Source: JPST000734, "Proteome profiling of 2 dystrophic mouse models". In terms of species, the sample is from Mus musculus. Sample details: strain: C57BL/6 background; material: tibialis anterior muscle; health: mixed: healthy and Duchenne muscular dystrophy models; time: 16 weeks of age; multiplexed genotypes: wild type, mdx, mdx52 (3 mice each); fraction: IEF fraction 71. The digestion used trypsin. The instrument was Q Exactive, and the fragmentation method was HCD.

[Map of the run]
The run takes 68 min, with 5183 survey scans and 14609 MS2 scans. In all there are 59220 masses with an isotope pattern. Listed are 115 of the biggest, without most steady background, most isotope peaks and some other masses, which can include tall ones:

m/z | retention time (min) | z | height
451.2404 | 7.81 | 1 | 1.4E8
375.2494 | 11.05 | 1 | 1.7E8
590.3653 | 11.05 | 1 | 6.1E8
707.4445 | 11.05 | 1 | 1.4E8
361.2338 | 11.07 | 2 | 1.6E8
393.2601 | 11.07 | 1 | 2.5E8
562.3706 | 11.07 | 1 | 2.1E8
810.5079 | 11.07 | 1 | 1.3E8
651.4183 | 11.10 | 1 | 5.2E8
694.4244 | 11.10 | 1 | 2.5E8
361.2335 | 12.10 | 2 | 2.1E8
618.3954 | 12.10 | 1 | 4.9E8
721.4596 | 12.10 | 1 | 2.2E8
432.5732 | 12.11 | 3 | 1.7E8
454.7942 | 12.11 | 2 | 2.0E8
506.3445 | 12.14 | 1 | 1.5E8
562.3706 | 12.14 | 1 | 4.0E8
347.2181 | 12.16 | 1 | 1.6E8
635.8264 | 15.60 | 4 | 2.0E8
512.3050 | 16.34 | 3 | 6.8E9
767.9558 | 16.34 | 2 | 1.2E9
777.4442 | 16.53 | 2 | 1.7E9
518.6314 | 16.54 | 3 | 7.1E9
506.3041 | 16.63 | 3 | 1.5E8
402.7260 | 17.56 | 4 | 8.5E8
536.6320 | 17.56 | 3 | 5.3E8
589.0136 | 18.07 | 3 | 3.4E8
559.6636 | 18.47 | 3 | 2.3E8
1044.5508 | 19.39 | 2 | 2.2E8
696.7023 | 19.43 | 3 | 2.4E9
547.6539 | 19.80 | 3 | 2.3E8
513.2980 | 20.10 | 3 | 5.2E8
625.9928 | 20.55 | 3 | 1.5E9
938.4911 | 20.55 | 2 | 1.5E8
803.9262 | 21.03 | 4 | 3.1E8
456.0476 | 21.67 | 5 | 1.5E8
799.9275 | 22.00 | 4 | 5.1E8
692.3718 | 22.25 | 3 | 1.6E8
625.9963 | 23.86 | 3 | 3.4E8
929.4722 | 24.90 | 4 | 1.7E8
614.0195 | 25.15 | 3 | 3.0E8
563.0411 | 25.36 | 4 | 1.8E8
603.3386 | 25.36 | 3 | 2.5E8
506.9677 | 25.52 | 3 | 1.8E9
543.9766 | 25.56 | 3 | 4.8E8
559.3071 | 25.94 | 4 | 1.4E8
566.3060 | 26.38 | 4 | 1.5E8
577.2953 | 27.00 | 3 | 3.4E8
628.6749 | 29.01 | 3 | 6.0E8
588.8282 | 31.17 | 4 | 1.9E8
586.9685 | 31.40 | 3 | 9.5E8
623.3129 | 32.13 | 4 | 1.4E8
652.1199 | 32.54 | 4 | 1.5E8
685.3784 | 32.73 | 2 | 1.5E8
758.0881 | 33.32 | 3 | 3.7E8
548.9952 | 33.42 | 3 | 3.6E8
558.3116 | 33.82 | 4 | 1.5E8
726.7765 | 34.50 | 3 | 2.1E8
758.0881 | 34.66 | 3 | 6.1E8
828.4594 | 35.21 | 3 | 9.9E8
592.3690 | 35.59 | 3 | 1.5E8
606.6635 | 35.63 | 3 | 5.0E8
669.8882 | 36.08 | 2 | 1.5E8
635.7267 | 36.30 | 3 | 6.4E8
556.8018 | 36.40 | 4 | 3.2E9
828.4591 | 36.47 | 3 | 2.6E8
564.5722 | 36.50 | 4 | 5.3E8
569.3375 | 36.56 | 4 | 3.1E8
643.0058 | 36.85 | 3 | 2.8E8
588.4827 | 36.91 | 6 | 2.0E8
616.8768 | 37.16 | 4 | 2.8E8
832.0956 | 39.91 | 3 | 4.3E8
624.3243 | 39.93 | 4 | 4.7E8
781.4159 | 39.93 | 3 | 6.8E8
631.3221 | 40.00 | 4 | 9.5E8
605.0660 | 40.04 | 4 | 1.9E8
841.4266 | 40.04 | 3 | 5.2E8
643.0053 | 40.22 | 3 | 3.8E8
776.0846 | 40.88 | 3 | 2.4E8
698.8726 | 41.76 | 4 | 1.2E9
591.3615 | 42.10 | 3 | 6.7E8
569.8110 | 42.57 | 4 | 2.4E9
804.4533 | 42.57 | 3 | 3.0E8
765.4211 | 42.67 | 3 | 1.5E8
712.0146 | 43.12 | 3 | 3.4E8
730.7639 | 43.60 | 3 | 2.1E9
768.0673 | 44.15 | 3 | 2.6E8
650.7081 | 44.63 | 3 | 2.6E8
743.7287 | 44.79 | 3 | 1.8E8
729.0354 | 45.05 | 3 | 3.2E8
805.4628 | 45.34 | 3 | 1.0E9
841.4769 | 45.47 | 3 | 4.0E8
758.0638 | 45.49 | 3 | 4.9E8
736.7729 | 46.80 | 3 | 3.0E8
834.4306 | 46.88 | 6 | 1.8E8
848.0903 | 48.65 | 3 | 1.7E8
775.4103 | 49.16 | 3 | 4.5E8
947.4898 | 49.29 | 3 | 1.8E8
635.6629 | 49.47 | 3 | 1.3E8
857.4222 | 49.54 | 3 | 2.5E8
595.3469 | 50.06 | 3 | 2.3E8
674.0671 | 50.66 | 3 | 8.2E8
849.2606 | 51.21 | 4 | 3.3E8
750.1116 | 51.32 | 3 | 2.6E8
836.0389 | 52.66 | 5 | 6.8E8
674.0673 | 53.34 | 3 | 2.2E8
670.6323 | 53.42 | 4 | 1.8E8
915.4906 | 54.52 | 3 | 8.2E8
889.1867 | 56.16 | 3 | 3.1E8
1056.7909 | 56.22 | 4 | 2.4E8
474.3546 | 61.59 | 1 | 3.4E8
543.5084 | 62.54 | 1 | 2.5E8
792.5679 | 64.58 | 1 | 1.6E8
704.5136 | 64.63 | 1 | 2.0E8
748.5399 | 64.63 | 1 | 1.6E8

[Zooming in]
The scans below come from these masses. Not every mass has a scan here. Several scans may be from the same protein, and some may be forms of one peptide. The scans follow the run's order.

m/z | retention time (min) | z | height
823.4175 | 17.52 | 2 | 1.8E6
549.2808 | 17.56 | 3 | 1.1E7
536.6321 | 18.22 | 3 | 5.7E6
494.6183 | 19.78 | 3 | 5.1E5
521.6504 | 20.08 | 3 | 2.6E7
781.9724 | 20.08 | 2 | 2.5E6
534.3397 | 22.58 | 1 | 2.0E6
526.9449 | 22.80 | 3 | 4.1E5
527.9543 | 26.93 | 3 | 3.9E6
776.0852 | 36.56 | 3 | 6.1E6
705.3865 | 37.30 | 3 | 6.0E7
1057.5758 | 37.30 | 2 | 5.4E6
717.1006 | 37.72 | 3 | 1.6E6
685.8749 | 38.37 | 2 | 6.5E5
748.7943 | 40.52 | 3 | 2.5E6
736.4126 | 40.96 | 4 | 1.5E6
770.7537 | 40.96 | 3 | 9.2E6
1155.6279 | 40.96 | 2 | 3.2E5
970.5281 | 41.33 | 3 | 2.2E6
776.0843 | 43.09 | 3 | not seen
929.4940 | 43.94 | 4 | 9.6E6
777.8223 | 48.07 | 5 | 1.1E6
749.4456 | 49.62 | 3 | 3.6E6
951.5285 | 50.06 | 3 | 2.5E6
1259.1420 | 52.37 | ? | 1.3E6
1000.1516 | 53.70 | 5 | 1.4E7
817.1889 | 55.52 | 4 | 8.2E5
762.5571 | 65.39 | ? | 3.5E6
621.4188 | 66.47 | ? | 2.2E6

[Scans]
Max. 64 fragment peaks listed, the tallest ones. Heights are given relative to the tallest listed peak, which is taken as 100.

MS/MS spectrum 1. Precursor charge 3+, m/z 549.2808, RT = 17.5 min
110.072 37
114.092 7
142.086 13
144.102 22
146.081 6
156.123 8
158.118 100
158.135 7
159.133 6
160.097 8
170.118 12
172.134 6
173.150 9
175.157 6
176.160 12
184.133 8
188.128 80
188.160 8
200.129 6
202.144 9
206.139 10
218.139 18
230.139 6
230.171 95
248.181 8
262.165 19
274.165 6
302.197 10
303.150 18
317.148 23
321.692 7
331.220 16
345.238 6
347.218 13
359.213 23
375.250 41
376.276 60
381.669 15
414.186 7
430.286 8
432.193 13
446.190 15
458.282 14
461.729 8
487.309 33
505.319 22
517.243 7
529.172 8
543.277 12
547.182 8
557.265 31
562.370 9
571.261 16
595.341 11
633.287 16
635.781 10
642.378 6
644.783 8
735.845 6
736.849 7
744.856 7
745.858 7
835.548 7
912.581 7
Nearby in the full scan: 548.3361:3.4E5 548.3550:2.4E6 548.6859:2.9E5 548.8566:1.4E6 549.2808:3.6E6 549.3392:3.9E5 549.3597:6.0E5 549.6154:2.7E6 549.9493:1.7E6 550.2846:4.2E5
Top candidate: (tmt)-EVHEELHEK(tmt) and a calcium ion in place of two protons (+37.947 Da), position not fixed by the fragments, 90%
Protein: Titin (Ttn, A2ASS6)
Identified fragments: y1 376.276, y2 505.319, y3 642.378, y3^2 321.692, b1 359.213, b2 458.282, b3 595.341, b4^2 381.669, b5^2 446.190, b7^2 571.261, b8^2 635.781, y2-H2O 487.309, y6-H2O^2 517.243, a1 331.220, a2 430.286, precursor-H2O^3 543.277, internal-HE(ca)EL 547.182, H immonium 110.072, tag ion 230.171

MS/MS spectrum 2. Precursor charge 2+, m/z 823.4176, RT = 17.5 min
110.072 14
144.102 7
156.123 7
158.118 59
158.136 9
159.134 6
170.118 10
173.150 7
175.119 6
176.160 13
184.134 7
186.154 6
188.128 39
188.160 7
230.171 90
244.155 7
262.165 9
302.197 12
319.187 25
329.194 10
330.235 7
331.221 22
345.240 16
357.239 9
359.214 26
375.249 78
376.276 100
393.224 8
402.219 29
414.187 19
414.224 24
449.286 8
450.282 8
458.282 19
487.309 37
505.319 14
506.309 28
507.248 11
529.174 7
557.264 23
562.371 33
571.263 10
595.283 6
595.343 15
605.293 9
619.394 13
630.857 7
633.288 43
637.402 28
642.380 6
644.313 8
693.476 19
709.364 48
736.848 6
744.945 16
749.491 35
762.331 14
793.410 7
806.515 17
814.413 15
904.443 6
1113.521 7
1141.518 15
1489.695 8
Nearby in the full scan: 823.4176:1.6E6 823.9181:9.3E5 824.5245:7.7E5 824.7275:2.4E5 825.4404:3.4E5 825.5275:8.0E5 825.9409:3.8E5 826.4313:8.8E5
Same neutral mass as scan 1, at another charge and at about the same time. The peaks in common include scan 1's b1, b2, b3, b7^2, y1, y2 and y3.
Top candidate: (tmt)-EVHEELHEK(tmt) with a calcium ion in place of two protons (+37.947 Da) (unlocalised), 90%
Protein: Titin (Ttn, A2ASS6)
Identified fragments: y1 376.276, y2 505.319, y3 642.380, y8^2 644.313, b1 359.214, b2 458.282, b3 595.343, b4 762.331, b7 1141.518, b7^2 571.263, y2-H2O 487.309, a1 331.221, a7 1113.521, precursor-H2O^2 814.413, H immonium 110.072, tag ion 230.171

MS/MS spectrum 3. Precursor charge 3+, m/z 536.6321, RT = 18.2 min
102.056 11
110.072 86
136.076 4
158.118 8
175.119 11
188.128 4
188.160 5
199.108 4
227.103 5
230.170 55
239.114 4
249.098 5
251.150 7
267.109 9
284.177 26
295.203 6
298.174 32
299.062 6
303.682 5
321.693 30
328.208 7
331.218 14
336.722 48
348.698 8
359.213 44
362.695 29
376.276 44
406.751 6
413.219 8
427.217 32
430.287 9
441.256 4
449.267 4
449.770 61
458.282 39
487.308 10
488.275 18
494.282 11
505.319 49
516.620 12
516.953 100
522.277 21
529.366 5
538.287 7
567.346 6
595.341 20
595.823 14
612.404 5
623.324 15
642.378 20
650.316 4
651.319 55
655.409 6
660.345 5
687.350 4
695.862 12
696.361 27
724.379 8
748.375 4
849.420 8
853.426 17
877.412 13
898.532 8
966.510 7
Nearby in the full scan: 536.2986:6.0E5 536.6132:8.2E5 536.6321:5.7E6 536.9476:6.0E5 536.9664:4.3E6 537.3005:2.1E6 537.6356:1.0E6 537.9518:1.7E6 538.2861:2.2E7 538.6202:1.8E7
Compared with scan 1, the neutral mass is about 37.95 Da lighter. Recurring here: scan 1's b1, b2, b3, y1, y2, y3 and y3^2. Moved by the same mass, divided by the ion's charge: scan 1's b4^2 to 362.695, b5^2 to 427.217.
Top candidate: (tmt)-EVHEELHEK(tmt), 99%
Protein: Titin (Ttn, A2ASS6)
Identified fragments: y1 376.276, y2 505.319, y3 642.378, y3^2 321.693, b1 359.213, b2 458.282, b3 595.341, b3^2 298.174, b4 724.379, b4^2 362.695, b5 853.426, b5^2 427.217, b6 966.510, y2-H2O 487.308, a1 331.218, a2 430.287, a3 567.346, internal-HE-CO 239.114, internal-HE-H2O 249.098, internal-LH 251.150, internal-HE 267.109, E immonium 102.056, H immonium 110.072, tag ion 230.170

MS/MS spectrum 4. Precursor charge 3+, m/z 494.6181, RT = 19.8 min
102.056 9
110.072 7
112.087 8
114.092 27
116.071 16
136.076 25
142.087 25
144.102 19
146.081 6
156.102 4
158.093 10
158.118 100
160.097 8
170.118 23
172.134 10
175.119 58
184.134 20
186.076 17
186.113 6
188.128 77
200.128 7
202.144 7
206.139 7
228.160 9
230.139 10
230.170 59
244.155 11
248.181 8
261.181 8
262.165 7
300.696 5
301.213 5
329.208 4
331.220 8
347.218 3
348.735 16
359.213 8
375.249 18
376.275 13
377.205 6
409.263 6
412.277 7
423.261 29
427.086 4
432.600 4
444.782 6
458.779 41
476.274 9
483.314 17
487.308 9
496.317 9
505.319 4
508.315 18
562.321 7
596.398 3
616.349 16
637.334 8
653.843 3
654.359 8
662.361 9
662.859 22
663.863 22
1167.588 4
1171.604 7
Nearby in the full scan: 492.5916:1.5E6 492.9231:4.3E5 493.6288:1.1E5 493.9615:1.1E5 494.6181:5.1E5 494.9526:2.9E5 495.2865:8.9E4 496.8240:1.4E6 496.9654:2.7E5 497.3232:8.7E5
Top candidate: (tmt)-EK(tmt)EAVYER, 95%
Protein: Titin (Ttn, A2ASS6)
Identified fragments: y1 175.119, y5 637.334, y7^2 562.321, b1 359.213, b3^2 423.261, b4^2 458.779, b5^2 508.315, y1-NH3 158.093, a1 331.220, E immonium 102.056, R-NH3 immonium 112.087, Y immonium 136.076, tag ion 230.170

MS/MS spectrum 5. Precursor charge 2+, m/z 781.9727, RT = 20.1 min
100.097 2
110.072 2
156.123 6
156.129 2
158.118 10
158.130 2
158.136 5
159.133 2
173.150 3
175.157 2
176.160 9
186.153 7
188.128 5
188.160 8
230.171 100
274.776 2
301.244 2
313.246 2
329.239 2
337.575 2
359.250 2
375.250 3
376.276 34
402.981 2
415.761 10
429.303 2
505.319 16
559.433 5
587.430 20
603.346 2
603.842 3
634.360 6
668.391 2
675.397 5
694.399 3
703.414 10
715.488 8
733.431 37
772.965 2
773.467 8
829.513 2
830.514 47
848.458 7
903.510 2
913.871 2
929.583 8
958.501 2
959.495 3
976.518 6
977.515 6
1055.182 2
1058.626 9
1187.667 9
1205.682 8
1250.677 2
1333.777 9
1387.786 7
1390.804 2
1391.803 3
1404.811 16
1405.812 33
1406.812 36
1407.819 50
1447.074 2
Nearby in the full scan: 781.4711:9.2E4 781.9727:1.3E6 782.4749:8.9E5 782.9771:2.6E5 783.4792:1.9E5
Top candidate: (tmt)-K(tmt)QDVEEK(tmt), 99%
Protein: a variant or close relative of Titin (Ttn, A2ASS6)
Identified fragments: y1 376.276, y2 505.319, y3 634.360, y4 733.431, y5 848.458, y6 976.518, b1 587.430, b2 715.488, b3 830.514, b4 929.583, b5 1058.626, b6 1187.667, y1-NH3 359.250, y6-H2O 958.501, y6-NH3 959.495, a1 559.433, precursor-H2O^2 772.965, precursor-NH3^2 773.467, tag ion 230.171, y6 iso1 977.515

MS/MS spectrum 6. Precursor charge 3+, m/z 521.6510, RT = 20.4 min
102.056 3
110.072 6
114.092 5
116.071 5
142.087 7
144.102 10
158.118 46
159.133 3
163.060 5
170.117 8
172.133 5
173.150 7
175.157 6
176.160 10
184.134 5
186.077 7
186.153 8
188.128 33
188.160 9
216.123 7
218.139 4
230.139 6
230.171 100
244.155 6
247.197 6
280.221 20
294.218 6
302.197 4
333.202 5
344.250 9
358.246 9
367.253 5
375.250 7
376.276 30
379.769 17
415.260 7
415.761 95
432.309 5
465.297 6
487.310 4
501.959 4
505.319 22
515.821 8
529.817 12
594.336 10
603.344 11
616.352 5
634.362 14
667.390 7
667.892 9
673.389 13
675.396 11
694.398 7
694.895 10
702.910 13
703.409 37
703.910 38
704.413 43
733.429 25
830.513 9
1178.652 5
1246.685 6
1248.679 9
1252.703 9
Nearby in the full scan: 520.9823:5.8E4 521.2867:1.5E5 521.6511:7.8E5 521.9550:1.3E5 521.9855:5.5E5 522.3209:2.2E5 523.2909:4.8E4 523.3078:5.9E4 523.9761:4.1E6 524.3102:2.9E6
Same neutral mass as scan 5, in a different charge state and at about the same time. Recurring here: scan 5's b3, y1, y2, y3 and y4.
Top candidate: (tmt)-K(tmt)QDVEEK(tmt), 99%
Protein: a variant or close relative of Titin (Ttn, A2ASS6)
Identified fragments: y1 376.276, y2 505.319, y3 634.362, y4 733.429, b1^2 294.218, b2^2 358.246, b3 830.513, b3^2 415.761, b4^2 465.297, b5^2 529.817, b6^2 594.336, y2-H2O 487.310, y2-H2O^2 244.155, y3-H2O 616.352, E immonium 102.056, tag ion 230.171

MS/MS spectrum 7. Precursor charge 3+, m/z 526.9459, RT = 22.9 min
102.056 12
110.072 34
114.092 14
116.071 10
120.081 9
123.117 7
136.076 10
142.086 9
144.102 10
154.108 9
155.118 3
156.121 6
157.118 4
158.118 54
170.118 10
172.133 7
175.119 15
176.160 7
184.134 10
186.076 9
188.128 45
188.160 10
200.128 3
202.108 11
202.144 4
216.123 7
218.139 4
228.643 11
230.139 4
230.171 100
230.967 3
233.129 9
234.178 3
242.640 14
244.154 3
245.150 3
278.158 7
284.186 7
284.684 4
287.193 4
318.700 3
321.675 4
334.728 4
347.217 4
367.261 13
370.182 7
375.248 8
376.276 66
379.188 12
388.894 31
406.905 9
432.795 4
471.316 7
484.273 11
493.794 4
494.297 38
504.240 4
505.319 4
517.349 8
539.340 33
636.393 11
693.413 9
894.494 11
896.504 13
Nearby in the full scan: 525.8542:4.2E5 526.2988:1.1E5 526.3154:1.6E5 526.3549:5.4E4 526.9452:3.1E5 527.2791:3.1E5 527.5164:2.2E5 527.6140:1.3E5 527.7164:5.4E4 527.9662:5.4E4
Top candidate: (tmt)-TH(ox)ASDEGPYK(tmt), 65%
Protein: Titin (Ttn, A2ASS6), if the peptide is right
Identified fragments: y1 376.276, y2 539.340, y3 636.393, y3^2 318.700, y4 693.413, b2 484.273, b2^2 242.640, b3^2 278.158, b4^2 321.675, b5^2 379.188, b5-H2O^2 370.182, E immonium 102.056, H immonium 110.072, Y immonium 136.076, tag ion 230.171

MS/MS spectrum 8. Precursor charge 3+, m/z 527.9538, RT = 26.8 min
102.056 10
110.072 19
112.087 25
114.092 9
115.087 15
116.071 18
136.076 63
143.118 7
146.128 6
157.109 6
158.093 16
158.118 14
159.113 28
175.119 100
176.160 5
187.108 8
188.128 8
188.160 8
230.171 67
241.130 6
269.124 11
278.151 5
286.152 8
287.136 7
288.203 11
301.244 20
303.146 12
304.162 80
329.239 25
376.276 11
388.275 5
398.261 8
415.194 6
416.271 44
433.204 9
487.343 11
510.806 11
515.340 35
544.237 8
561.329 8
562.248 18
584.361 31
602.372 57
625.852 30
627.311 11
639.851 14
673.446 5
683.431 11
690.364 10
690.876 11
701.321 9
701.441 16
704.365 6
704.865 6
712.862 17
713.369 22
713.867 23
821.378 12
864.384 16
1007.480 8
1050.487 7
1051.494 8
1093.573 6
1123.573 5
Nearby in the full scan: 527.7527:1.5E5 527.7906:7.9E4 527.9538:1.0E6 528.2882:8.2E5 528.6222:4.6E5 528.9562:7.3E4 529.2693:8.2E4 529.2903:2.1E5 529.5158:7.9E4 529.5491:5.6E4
Top candidate: (tmt)-VSVSVYREEER, 99%
Protein: Titin (Ttn, A2ASS6)
Identified fragments: y1 175.119, y2 304.162, y3 433.204, y4 562.248, y10^2 627.311, b1 329.239, b2 416.271, b3 515.340, b4 602.372, b5 701.441, b7^2 510.806, b9^2 639.851, b10^2 704.365, y1-H2O 157.109, y1-NH3 158.093, y2-H2O 286.152, y2-NH3 287.136, y3-H2O 415.194, y4-H2O 544.237, y5-NH3 701.321, y6-NH3 864.384, y8-NH3 1050.487, b2-H2O 398.261, b4-H2O 584.361, b5-H2O 683.431, a1 301.244, a2 388.275, a3 487.343, a5 673.446, internal-SV-CO 159.113, internal-SV 187.108, E immonium 102.056, R-NH3 immonium 112.087, Y immonium 136.076, tag ion 230.171, b10^2 iso1 704.865, y8-NH3 iso1 1051.494

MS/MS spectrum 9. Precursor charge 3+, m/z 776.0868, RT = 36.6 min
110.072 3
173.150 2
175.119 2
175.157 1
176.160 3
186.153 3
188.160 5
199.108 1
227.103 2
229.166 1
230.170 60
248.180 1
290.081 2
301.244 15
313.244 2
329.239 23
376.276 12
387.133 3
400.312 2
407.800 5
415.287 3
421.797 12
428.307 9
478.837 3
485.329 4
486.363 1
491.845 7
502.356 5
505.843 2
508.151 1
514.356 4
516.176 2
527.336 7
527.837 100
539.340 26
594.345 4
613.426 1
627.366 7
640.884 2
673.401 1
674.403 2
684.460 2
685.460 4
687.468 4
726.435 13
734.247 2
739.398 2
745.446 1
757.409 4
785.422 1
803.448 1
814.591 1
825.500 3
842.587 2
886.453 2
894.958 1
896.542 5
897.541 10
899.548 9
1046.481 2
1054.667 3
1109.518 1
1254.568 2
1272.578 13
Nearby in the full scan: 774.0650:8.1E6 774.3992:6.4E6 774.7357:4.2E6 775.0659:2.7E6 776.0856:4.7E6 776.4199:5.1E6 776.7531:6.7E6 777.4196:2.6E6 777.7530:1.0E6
Top candidate: (tmt)-VVGK(tmt)PDPEC(cam)EW(diox)YK(tmt), 90%
Protein: Titin (Ttn, A2ASS6)
Identified fragments: y1 376.276, y2 539.340, y3 757.409, y4 886.453, y5 1046.481, y7 1272.578, b1 329.239, b2 428.307, b3 485.329, b4 842.587, b4^2 421.797, b6 1054.667, b6^2 527.837, b8^2 640.884, b10^2 785.422, y3-H2O 739.398, y7-H2O 1254.568, a1 301.244, a2 400.312, a4 814.591, internal-PE-CO 199.108, internal-PE 227.103, internal-EC(cam) 290.081, internal-PEC(cam) 387.133, internal-GK(tmt) 415.287, internal-C(cam)EW(diox) 508.151, internal-VGK(tmt) 514.356, internal-PEC(cam)E 516.176, internal-GK(tmt)PD 627.366, internal-PEC(cam)EW(diox) 734.247, tag ion 230.170

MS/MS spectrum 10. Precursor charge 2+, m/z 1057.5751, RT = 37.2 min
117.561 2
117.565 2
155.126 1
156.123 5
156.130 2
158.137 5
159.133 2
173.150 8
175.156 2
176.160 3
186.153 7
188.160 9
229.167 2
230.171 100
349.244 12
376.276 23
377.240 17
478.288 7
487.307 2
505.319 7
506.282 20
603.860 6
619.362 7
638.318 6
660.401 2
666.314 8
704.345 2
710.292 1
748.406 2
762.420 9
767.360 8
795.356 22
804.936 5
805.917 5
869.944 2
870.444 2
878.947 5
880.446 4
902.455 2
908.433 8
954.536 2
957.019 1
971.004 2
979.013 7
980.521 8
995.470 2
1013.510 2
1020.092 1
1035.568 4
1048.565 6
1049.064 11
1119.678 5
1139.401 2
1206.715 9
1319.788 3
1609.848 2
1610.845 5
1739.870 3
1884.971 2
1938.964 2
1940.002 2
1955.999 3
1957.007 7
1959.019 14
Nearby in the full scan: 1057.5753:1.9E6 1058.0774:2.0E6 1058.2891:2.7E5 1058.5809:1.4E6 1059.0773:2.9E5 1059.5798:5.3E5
Top candidate: (tmt)-FEC(cam)EISK(tmt)E(me)NEK(tmt), 90%
Protein: Titin (Ttn, A2ASS6)
Identified fragments: y1 376.276, y2 505.319, y3 619.362, y4 762.420, y5 1119.678, y6 1206.715, y6^2 603.860, y7 1319.788, y7^2 660.401, y9^2 804.936, b1 377.240, b2 506.282, b3 666.314, b4 795.356, b5 908.433, b6 995.470, b10^2 869.944, y2-H2O 487.307, a1 349.244, a2 478.288, a3 638.318, a4 767.360, a5 880.446, precursor-H2O^2 1048.565, precursor-NH3^2 1049.064, tag ion 230.171, b10^2 iso1 870.444

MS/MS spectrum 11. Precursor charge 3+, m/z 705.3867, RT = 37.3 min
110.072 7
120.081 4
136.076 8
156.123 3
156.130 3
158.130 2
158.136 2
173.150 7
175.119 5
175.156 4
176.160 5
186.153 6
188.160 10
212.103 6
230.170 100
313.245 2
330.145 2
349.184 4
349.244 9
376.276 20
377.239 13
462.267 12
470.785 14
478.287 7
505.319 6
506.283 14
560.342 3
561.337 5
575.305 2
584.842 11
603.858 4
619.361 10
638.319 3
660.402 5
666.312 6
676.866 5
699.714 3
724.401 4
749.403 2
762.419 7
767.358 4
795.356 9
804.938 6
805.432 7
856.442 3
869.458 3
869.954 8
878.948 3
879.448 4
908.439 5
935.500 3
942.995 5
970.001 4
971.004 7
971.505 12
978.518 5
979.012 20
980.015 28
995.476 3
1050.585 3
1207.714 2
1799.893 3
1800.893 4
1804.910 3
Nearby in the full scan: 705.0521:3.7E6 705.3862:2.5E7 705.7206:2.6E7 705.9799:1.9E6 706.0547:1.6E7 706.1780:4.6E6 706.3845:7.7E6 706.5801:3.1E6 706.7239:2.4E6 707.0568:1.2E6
Same neutral mass as scan 10, in a different charge state and at about the same time. Recurring here: that scan's b6, y1, y2, y3, y4, y6^2, y7^2 and y9^2.
Top candidate: (tmt)-FEC(cam)EISK(tmt)E(me)NEK(tmt), 90%
Protein: Titin (Ttn, A2ASS6)
Identified fragments: y1 376.276, y2 505.319, y3 619.361, y4 762.419, y5^2 560.342, y6^2 603.858, y7^2 660.402, y9^2 804.938, y10^2 869.458, b1 377.239, b2 506.283, b3 666.312, b4 795.356, b5 908.439, b6 995.476, b7^2 676.866, a1 349.244, a2 478.287, a3 638.319, a4 767.358, precursor-NH3^3 699.714, F immonium 120.081, tag ion 230.170

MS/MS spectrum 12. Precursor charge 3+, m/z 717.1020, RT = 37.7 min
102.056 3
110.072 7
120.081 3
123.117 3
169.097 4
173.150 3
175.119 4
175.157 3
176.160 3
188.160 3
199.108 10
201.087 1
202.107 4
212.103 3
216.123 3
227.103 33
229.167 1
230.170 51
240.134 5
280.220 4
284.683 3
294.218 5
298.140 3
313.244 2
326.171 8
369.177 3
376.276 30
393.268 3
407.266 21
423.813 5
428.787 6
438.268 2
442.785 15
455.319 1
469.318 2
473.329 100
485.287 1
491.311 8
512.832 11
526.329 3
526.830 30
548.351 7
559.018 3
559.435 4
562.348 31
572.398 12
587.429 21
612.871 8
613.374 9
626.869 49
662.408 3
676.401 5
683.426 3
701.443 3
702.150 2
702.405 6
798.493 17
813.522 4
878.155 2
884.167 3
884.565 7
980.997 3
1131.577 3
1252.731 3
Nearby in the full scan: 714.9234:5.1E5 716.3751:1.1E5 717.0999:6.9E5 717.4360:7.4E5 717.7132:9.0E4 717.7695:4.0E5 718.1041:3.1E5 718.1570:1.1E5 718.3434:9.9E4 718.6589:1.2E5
Top candidate: (tmt)-K(tmt)PEAPAAEVPEVPK(tmt), 99%
Protein: Titin (Ttn, A2ASS6)
Identified fragments: y1 376.276, y2 473.329, y3 572.398, y4 701.443, y5 798.493, b1 587.429, b1^2 294.218, b3 813.522, b3^2 407.266, b4 884.565, b4^2 442.785, b5^2 491.311, b6^2 526.830, b7^2 562.348, b8 1252.731, b8^2 626.869, b9^2 676.401, y2-H2O 455.319, y4-H2O 683.426, a1 559.435, internal-AP 169.097, internal-PE-CO 199.108, internal-EA 201.087, internal-PE 227.103, internal-APA 240.134, internal-PEA 298.140, internal-EVP 326.171, internal-EAPA 369.177, E immonium 102.056, tag ion 230.170

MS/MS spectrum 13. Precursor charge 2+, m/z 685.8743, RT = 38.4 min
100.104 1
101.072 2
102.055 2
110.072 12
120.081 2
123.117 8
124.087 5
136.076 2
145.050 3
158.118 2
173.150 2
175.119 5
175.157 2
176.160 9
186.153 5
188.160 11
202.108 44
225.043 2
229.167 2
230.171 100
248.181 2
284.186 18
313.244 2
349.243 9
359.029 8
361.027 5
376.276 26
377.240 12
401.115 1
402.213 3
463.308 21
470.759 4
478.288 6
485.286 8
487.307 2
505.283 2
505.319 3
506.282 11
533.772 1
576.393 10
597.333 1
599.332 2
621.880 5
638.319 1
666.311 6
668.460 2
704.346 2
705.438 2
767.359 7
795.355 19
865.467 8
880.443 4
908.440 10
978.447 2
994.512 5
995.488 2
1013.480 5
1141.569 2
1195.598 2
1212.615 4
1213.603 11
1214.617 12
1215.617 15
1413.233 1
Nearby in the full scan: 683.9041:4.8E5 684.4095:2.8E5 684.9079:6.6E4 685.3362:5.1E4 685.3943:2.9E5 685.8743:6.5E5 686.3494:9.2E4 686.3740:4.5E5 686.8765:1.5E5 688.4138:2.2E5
Compared with scan 10, this peptide measures about 743.40 Da lighter. The peaks in common include scan 10's b1, b2, b3, b4, b5 and y1. Moved by the same mass: scan 10's y6 to 463.308 (y2 here), y7 to 576.393 (y3 here).
Top candidate: (tmt)-FEC(cam)EISK(tmt), 99%
Protein: Titin (Ttn, A2ASS6)
Identified fragments: y1 376.276, y2 463.308, y3 576.393, y4 705.438, y5 865.467, y6 994.512, b1 377.240, b2 506.282, b3 666.311, b4 795.355, b5 908.440, a1 349.243, a2 478.288, a3 638.319, a4 767.359, a5 880.443, E immonium 102.055, F immonium 120.081, tag ion 230.171

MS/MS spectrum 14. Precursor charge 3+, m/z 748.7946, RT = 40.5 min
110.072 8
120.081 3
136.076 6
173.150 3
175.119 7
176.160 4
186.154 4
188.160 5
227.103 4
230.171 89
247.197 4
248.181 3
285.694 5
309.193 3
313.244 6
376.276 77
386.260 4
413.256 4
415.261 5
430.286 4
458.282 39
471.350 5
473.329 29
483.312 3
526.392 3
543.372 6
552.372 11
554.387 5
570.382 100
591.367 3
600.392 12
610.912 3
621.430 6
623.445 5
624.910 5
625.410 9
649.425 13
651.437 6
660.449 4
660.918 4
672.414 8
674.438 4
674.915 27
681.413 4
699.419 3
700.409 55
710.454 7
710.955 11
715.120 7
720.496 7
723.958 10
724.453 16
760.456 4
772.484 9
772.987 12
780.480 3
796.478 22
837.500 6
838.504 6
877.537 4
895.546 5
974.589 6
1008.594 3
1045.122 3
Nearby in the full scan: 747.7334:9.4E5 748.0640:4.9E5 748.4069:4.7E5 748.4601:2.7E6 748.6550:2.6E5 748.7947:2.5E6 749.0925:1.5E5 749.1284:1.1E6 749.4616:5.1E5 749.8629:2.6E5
Top candidate: (tmt)-K(succ)IEPPPK(tmt)VPEPPK(tmt) selected as M+1, 90%
Protein: Titin (Ttn, A2ASS6)
Identified fragments: y1 376.276, y2 473.329, y3 570.382, y3^2 285.694, y4 699.419, y5 796.478, y6 895.546, y9^2 723.958, y10^2 772.484, b1 458.282, b3 700.409, b7^2 674.915, b8^2 724.453, b10^2 837.500, y3-H2O 552.372, y4-H2O 681.413, y6-H2O 877.537, a1 430.286, a2 543.372, a3 672.414, internal-EP 227.103, internal-PK(tmt)V 554.387, internal-PPPK(tmt) 649.425, internal-PPK(tmt)V 651.437, internal-PK(tmt)VPE 780.480, tag ion 230.171, y10^2 iso1 772.987

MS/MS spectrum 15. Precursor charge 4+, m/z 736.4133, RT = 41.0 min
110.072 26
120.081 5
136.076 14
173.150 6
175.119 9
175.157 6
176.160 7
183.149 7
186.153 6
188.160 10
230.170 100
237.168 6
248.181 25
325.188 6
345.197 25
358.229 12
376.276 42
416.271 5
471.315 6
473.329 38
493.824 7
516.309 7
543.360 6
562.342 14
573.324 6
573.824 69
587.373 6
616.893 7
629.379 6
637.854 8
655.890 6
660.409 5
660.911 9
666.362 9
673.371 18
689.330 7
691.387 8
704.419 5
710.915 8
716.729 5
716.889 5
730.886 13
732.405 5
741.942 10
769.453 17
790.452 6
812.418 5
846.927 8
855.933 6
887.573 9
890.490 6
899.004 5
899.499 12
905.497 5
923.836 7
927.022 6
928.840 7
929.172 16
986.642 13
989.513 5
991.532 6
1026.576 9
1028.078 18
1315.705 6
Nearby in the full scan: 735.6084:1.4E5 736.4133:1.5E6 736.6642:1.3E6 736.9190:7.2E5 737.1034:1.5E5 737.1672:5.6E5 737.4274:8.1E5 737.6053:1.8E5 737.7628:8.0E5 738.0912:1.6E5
Top candidate: (tmt)-DVTK(tmt)EDQGEYSFVVD(-h2o)GK(tmt)K(tmt), 85%
Protein: Titin (Ttn, A2ASS6)
Identified fragments: y1 376.276, y4 887.573, y5 986.642, y5^2 493.824, y6^2 543.360, y7^2 616.893, y8^2 660.409, y9^2 741.942, y12^2 899.004, b1 345.197, b5^2 516.309, b6^2 573.824, b7^2 637.854, b8^2 666.362, b9^2 730.886, b10^2 812.418, b11^2 855.933, y12-NH3^2 890.490, b11-H2O^2 846.927, a2 416.271, F immonium 120.081, Y immonium 136.076, tag ion 230.170

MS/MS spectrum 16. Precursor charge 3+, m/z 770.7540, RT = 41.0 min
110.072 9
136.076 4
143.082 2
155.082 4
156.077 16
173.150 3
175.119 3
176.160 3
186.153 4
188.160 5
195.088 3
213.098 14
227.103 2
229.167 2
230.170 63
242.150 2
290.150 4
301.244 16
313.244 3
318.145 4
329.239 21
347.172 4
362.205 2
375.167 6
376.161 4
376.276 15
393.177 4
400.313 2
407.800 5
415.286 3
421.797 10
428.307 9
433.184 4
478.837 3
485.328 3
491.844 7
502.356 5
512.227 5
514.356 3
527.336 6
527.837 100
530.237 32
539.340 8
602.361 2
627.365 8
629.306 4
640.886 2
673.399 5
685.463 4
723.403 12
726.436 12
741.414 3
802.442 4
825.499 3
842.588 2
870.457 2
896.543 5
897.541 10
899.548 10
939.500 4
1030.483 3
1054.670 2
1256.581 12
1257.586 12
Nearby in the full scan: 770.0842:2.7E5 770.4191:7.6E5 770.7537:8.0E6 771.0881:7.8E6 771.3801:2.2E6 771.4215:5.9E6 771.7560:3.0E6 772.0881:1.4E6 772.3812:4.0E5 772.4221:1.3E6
Relative to scan 9, the neutral mass is about 16.00 Da lighter. The peaks in common include that scan's b3, b4, b4^2, b6, b6^2, b8^2, y1 and y2. Moved by the same mass: scan 9's y3 to 741.414, y4 to 870.457, y5 to 1030.483, y7 to 1256.581.
Top candidate: (tmt)-VVGK(tmt)PDPEC(cam)EW(ox)YK(tmt), 90%
Protein: Titin (Ttn, A2ASS6)
Identified fragments: y1 376.276, y2 539.340, y3 741.414, y4 870.457, y5 1030.483, y7 1256.581, b1 329.239, b2 428.307, b3 485.328, b4 842.588, b4^2 421.797, b6 1054.670, b6^2 527.837, b8^2 640.886, y3-H2O 723.403, a1 301.244, a2 400.313, internal-VGK(tmt) 514.356, internal-GK(tmt)PD 627.365, Y immonium 136.076, tag ion 230.170, y7 iso1 1257.586

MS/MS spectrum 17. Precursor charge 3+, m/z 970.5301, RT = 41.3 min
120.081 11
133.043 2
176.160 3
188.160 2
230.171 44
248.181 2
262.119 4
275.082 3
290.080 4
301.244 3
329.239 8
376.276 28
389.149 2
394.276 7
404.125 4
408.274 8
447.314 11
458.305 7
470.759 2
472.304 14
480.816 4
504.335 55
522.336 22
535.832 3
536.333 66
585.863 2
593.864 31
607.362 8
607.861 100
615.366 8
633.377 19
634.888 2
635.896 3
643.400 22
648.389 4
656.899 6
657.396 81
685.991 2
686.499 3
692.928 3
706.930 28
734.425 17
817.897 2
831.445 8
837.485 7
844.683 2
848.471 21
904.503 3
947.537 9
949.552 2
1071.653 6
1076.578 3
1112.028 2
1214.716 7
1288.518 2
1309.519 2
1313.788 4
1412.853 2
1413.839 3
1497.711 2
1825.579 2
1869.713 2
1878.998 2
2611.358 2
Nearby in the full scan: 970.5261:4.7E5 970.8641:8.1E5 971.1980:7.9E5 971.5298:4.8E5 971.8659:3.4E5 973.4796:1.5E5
Top candidate: (tmt)-VK(tmt)EQQE(me)VVFNC(cam)EVNTEGAK(tmt), 90%
Protein: Titin (Ttn, A2ASS6)
Identified fragments: y1 376.276, y2 447.314, y3 504.335, y4 633.377, y5 734.425, y6 848.471, y7 947.537, y8 1076.578, y11 1497.711, b1 329.239, b2 686.499, b3^2 408.274, b4^2 472.304, b5 1071.653, b5^2 536.333, b6 1214.716, b6^2 607.861, b7 1313.788, b7^2 657.396, b8 1412.853, b8^2 706.930, b10^2 837.485, y4-H2O 615.366, y6-NH3 831.445, b7-H2O^2 648.389, a1 301.244, internal-FN 262.119, internal-NC(cam) 275.082, internal-C(cam)E 290.080, internal-C(cam)EV 389.149, internal-NC(cam)E 404.125, F immonium 120.081, C(cam) immonium 133.043, tag ion 230.171

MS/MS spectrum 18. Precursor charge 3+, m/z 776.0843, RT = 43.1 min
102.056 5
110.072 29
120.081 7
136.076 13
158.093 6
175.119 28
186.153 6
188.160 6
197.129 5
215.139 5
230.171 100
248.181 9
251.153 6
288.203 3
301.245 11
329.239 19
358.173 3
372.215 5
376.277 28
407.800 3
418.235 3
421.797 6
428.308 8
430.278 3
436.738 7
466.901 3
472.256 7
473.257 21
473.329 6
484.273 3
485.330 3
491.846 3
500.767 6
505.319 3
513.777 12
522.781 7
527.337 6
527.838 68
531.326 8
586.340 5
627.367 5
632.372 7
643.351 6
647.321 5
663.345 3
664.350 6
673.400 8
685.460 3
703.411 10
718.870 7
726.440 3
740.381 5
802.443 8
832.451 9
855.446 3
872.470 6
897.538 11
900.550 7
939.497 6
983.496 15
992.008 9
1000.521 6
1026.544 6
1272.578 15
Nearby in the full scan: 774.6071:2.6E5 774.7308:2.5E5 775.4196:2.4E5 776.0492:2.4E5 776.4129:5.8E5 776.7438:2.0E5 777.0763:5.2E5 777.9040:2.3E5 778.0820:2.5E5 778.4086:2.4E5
Same precursor as scan 9, but 7 min later. Shared peaks include scan 9's b1, b2, b3, b4^2, b6^2, y1 and y7.
Top candidate: (tmt)-VVGK(tmt)PDPEC(cam)EW(diox)YK(tmt), 85%
Protein: Titin (Ttn, A2ASS6)
Identified fragments: y1 376.277, y7 1272.578, b1 329.239, b2 428.308, b3 485.330, b4^2 421.797, b6^2 527.838, y3-NH3 740.381, b8-NH3^2 632.372, a1 301.245, internal-GK(tmt)PD 627.367, E immonium 102.056, Y immonium 136.076, tag ion 230.171

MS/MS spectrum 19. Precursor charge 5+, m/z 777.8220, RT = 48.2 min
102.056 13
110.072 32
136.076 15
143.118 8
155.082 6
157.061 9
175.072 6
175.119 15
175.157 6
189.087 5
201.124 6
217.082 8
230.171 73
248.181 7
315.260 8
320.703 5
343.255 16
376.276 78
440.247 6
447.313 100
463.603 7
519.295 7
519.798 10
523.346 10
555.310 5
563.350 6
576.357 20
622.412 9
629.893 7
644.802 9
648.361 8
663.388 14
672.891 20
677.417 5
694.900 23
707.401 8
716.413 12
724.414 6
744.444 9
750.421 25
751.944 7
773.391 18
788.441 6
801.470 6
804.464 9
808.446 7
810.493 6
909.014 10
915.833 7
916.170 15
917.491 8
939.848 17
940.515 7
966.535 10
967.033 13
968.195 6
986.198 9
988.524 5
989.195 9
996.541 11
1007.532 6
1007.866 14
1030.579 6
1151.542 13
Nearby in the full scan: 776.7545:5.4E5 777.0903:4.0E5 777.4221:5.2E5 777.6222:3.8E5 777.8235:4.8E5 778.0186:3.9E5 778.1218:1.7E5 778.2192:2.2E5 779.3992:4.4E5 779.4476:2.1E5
Top candidate: (tmt)-THSITFK(tmt)DLSIDDTSQIRVEAM(ox)GISSEAK(tmt) selected as M+2, 85%
Protein: Titin (Ttn, A2ASS6)
Identified fragments: y1 376.276, y2 447.313, y3 576.357, y4 663.388, y5 750.421, b3 555.310, b8^2 694.900, b8^3 463.603, b12^2 909.014, b13^2 966.535, b20^3 915.833, b22^3 988.524, b23^3 1007.532, y15-NH3^2 917.491, internal-SS-H2O 157.061, internal-SS 175.072, internal-TS 189.087, internal-SI 201.124, internal-DT 217.082, E immonium 102.056, H immonium 110.072, tag ion 230.171, b20^3 iso1 916.170, b13^2 iso1 967.033, b23^3 iso1 1007.866

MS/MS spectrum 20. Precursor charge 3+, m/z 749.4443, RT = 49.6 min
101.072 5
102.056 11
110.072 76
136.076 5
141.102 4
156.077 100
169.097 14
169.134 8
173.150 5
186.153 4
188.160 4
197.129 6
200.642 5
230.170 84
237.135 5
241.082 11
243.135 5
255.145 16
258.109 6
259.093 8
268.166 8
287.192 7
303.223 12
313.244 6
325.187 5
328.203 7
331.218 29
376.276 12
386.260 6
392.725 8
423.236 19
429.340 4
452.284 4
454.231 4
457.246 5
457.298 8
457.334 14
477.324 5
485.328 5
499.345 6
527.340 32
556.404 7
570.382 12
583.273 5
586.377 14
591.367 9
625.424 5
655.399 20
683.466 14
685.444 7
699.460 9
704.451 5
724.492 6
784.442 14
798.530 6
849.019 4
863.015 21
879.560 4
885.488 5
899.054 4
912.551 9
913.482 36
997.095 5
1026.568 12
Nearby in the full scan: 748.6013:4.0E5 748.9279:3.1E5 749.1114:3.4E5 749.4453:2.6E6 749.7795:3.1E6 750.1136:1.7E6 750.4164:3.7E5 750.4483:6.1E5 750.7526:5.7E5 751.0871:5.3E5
Top candidate: (tmt)-TPVQEEIIEVK(tmt)VPAVH, 99%
Protein: Titin (Ttn, A2ASS6)
Identified fragments: y1 156.077, y2 255.145, y4 423.236, y6 879.560, b1 331.218, b3 527.340, b4 655.399, b5 784.442, b6 913.482, b7 1026.568, b11^2 863.015, b12^2 912.551, y2-H2O 237.135, a1 303.223, a3 499.345, a6 885.488, internal-PA-CO 141.102, internal-PA 169.097, internal-PV-CO 169.134, internal-PV 197.129, internal-EE-H2O 241.082, internal-EI 243.135, internal-QE 258.109, internal-EE 259.093, internal-VPA 268.166, internal-PVQ 325.187, internal-VK(tmt)-CO 429.340, internal-PVQE 454.231, internal-VK(tmt) 457.334, internal-VK(tmt)V 556.404, internal-PVQEE 583.273, internal-EVK(tmt) 586.377, internal-K(tmt)VPA 625.424, internal-EVK(tmt)V 685.444, internal-IEVK(tmt) 699.460, Q immonium 101.072, E immonium 102.056, H immonium 110.072, tag ion 230.170

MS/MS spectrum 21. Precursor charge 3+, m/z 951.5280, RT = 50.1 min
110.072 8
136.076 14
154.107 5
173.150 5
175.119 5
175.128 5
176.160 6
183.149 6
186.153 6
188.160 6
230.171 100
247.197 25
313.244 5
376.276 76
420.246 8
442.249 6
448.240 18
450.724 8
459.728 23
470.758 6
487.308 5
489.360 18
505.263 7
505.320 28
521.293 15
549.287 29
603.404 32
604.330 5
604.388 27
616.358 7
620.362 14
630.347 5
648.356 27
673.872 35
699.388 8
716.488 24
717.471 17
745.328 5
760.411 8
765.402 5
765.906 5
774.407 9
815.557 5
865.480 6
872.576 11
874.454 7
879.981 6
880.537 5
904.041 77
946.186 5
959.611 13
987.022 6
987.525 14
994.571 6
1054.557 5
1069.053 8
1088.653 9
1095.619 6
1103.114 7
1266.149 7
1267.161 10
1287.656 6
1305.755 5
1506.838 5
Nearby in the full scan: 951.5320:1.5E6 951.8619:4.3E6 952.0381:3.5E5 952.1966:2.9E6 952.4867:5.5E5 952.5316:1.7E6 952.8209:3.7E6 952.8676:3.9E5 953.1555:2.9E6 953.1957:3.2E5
Top candidate: (tmt)-W(diox)TVPEK(tmt)DGGSPITNYIVEK(tmt), 90%
Protein: Titin (Ttn, A2ASS6)
Identified fragments: y1 376.276, y2 505.320, y3 604.388, y4 717.471, y5 880.537, y6 994.571, y7 1095.619, y9 1305.755, y12 1506.838, y16^2 1103.114, b1 448.240, b2 549.287, b3 648.356, b5 874.454, b6^2 616.358, b7^2 673.872, b10^2 774.407, b14^2 987.022, y2-H2O 487.308, b3-H2O 630.347, b10-H2O^2 765.402, a1 420.246, a2 521.293, a3 620.362, internal-YIVE 505.263, internal-PEK(tmt)D 699.388, Y immonium 136.076, tag ion 230.171, b10-H2O^2 iso1 765.906

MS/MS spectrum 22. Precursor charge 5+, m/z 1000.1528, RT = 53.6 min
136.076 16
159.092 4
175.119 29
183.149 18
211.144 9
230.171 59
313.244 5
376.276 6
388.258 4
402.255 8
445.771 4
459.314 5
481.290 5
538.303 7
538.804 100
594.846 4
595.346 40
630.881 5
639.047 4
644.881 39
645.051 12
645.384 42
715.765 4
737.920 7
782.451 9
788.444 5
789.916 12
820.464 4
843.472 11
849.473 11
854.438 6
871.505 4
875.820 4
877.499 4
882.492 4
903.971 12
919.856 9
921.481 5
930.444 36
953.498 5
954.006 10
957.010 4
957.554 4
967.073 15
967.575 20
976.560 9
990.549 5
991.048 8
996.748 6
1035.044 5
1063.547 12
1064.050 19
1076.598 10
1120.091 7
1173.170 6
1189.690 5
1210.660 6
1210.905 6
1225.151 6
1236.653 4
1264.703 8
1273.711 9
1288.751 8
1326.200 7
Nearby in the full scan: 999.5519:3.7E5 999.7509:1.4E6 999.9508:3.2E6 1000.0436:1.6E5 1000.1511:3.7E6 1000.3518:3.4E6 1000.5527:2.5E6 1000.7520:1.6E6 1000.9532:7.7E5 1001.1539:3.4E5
Top candidate: (tmt)-SK(tmt)ESADLVWTK(tmt)PLSDGGSPILGYVVEYQK(tmt)PGTAQWDR selected as M+2, 99%
Protein: Titin (Ttn, A2ASS6)
Identified fragments: y1 175.119, y8 930.444, y11^2 789.916, y12^2 854.438, y13^2 903.971, y14^2 953.498, y15^2 1035.044, y16^2 1063.547, y17^2 1120.091, y19^2 1225.151, b3^2 402.255, b4^2 445.771, b5^2 481.290, b6 1076.598, b6^2 538.804, b7 1189.690, b7^2 595.346, b8 1288.751, b8^2 644.881, b9^2 737.920, b10^2 788.444, b11^2 967.073, b11^3 645.051, b15^2 1173.170, b15^3 782.451, b17^3 820.464, b18^2 1273.711, b18^3 849.473, b18-H2O^2 1264.703, internal-PL-CO 183.149, internal-PL 211.144, internal-TK(tmt) 459.314, Y immonium 136.076, W immonium 159.092, tag ion 230.171, b11^3 iso1 645.384, y14^2 iso1 954.006, b11^2 iso1 967.575, y16^2 iso1 1064.050

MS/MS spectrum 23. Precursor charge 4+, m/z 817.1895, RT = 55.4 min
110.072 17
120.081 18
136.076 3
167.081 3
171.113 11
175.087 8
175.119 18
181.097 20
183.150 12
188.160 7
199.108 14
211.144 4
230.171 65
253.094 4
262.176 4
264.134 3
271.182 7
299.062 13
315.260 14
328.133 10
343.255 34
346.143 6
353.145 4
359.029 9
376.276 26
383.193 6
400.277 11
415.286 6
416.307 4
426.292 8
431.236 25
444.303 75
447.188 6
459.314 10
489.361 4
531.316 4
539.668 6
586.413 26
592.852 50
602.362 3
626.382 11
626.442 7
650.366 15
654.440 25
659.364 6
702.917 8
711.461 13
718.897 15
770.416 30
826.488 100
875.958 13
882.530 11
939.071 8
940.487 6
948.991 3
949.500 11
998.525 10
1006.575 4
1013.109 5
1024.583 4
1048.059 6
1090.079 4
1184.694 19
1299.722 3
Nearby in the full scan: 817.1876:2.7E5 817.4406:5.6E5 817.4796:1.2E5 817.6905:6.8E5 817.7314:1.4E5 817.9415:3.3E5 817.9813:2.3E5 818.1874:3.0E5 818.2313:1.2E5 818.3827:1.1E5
Top candidate: (tmt)-LTPIGDPTM(ox)VVEW(diox)LHDGK(tmt)PLEAANR, 85%
Protein: Titin (Ttn, A2ASS6)
Identified fragments: y1 175.119, y4 431.236, y7 770.416, y9 1184.694, y9^2 592.852, y10 1299.722, y10^2 650.366, y11^2 718.897, y14^2 948.991, y15^2 998.525, y16^2 1048.059, b1 343.255, b2 444.303, b4 654.440, b5 711.461, b6 826.488, b8 1024.583, y13-NH3^2 875.958, y14-NH3^2 940.487, b2-H2O 426.292, b8-H2O 1006.575, a1 315.260, a2 416.307, a4 626.442, internal-IG 171.113, internal-TP-H2O 181.097, internal-PI-CO 183.150, internal-TP 199.108, internal-PI 211.144, internal-HD 253.094, internal-PTM(ox)-H2O 328.133, internal-PTM(ox) 346.143, internal-PIGD 383.193, internal-GK(tmt) 415.286, internal-VEW(diox) 447.188, H immonium 110.072, tag ion 230.171

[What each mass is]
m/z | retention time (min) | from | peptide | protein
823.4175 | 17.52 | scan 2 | (tmt)-EVHEELHEK(tmt), carrying a calcium ion in place of two protons (+37.947 Da) at an undetermined site | Ttn
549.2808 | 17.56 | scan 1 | (tmt)-EVHEELHEK(tmt) plus a calcium ion in place of two protons (+37.947 Da), site not determined | Ttn
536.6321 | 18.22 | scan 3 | (tmt)-EVHEELHEK(tmt) | Ttn
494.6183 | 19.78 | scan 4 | (tmt)-EK(tmt)EAVYER | Ttn
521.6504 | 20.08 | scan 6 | (tmt)-K(tmt)QDVEEK(tmt) | a variant or close relative of Ttn
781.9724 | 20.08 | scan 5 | (tmt)-K(tmt)QDVEEK(tmt) | a variant or close relative of Ttn
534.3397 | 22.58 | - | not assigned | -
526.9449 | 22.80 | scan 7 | (tmt)-TH(ox)ASDEGPYK(tmt) (uncertain) | Ttn, if the peptide is right
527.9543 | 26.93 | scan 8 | (tmt)-VSVSVYREEER | Ttn
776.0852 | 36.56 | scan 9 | (tmt)-VVGK(tmt)PDPEC(cam)EW(diox)YK(tmt) | Ttn
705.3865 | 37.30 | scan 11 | (tmt)-FEC(cam)EISK(tmt)E(me)NEK(tmt) | Ttn
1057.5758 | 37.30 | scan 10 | (tmt)-FEC(cam)EISK(tmt)E(me)NEK(tmt) | Ttn
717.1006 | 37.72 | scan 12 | (tmt)-K(tmt)PEAPAAEVPEVPK(tmt) | Ttn
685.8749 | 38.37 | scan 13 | (tmt)-FEC(cam)EISK(tmt) | Ttn
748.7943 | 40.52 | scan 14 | (tmt)-K(succ)IEPPPK(tmt)VPEPPK(tmt) selected as M+1 | Ttn
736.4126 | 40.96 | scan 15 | (tmt)-DVTK(tmt)EDQGEYSFVVD(-h2o)GK(tmt)K(tmt) | Ttn
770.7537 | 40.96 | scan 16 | (tmt)-VVGK(tmt)PDPEC(cam)EW(ox)YK(tmt) | Ttn
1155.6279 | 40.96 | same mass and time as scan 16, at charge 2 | (tmt)-VVGK(tmt)PDPEC(cam)EW(ox)YK(tmt) | Ttn
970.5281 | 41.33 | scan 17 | (tmt)-VK(tmt)EQQE(me)VVFNC(cam)EVNTEGAK(tmt) | Ttn
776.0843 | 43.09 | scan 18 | (tmt)-VVGK(tmt)PDPEC(cam)EW(diox)YK(tmt) | Ttn
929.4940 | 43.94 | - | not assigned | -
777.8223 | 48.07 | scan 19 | (tmt)-THSITFK(tmt)DLSIDDTSQIRVEAM(ox)GISSEAK(tmt) selected as M+2 | Ttn
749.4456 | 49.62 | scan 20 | (tmt)-TPVQEEIIEVK(tmt)VPAVH | Ttn
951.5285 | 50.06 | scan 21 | (tmt)-W(diox)TVPEK(tmt)DGGSPITNYIVEK(tmt) | Ttn
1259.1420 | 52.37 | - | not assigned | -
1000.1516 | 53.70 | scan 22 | (tmt)-SK(tmt)ESADLVWTK(tmt)PLSDGGSPILGYVVEYQK(tmt)PGTAQWDR selected as M+2 | Ttn
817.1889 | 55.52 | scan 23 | (tmt)-LTPIGDPTM(ox)VVEW(diox)LHDGK(tmt)PLEAANR | Ttn
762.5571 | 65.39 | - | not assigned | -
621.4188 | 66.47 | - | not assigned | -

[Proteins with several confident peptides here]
- Scans 1, 2, 3, 4, 5, 6, 8, 9, 10, 11, 12, 13, 14, 15, 16, 17, 18, 19, 20, 21, 22 and 23: 16 peptides of Titin (Ttn, A2ASS6) or of its close relatives. Scan 7 may belong here too.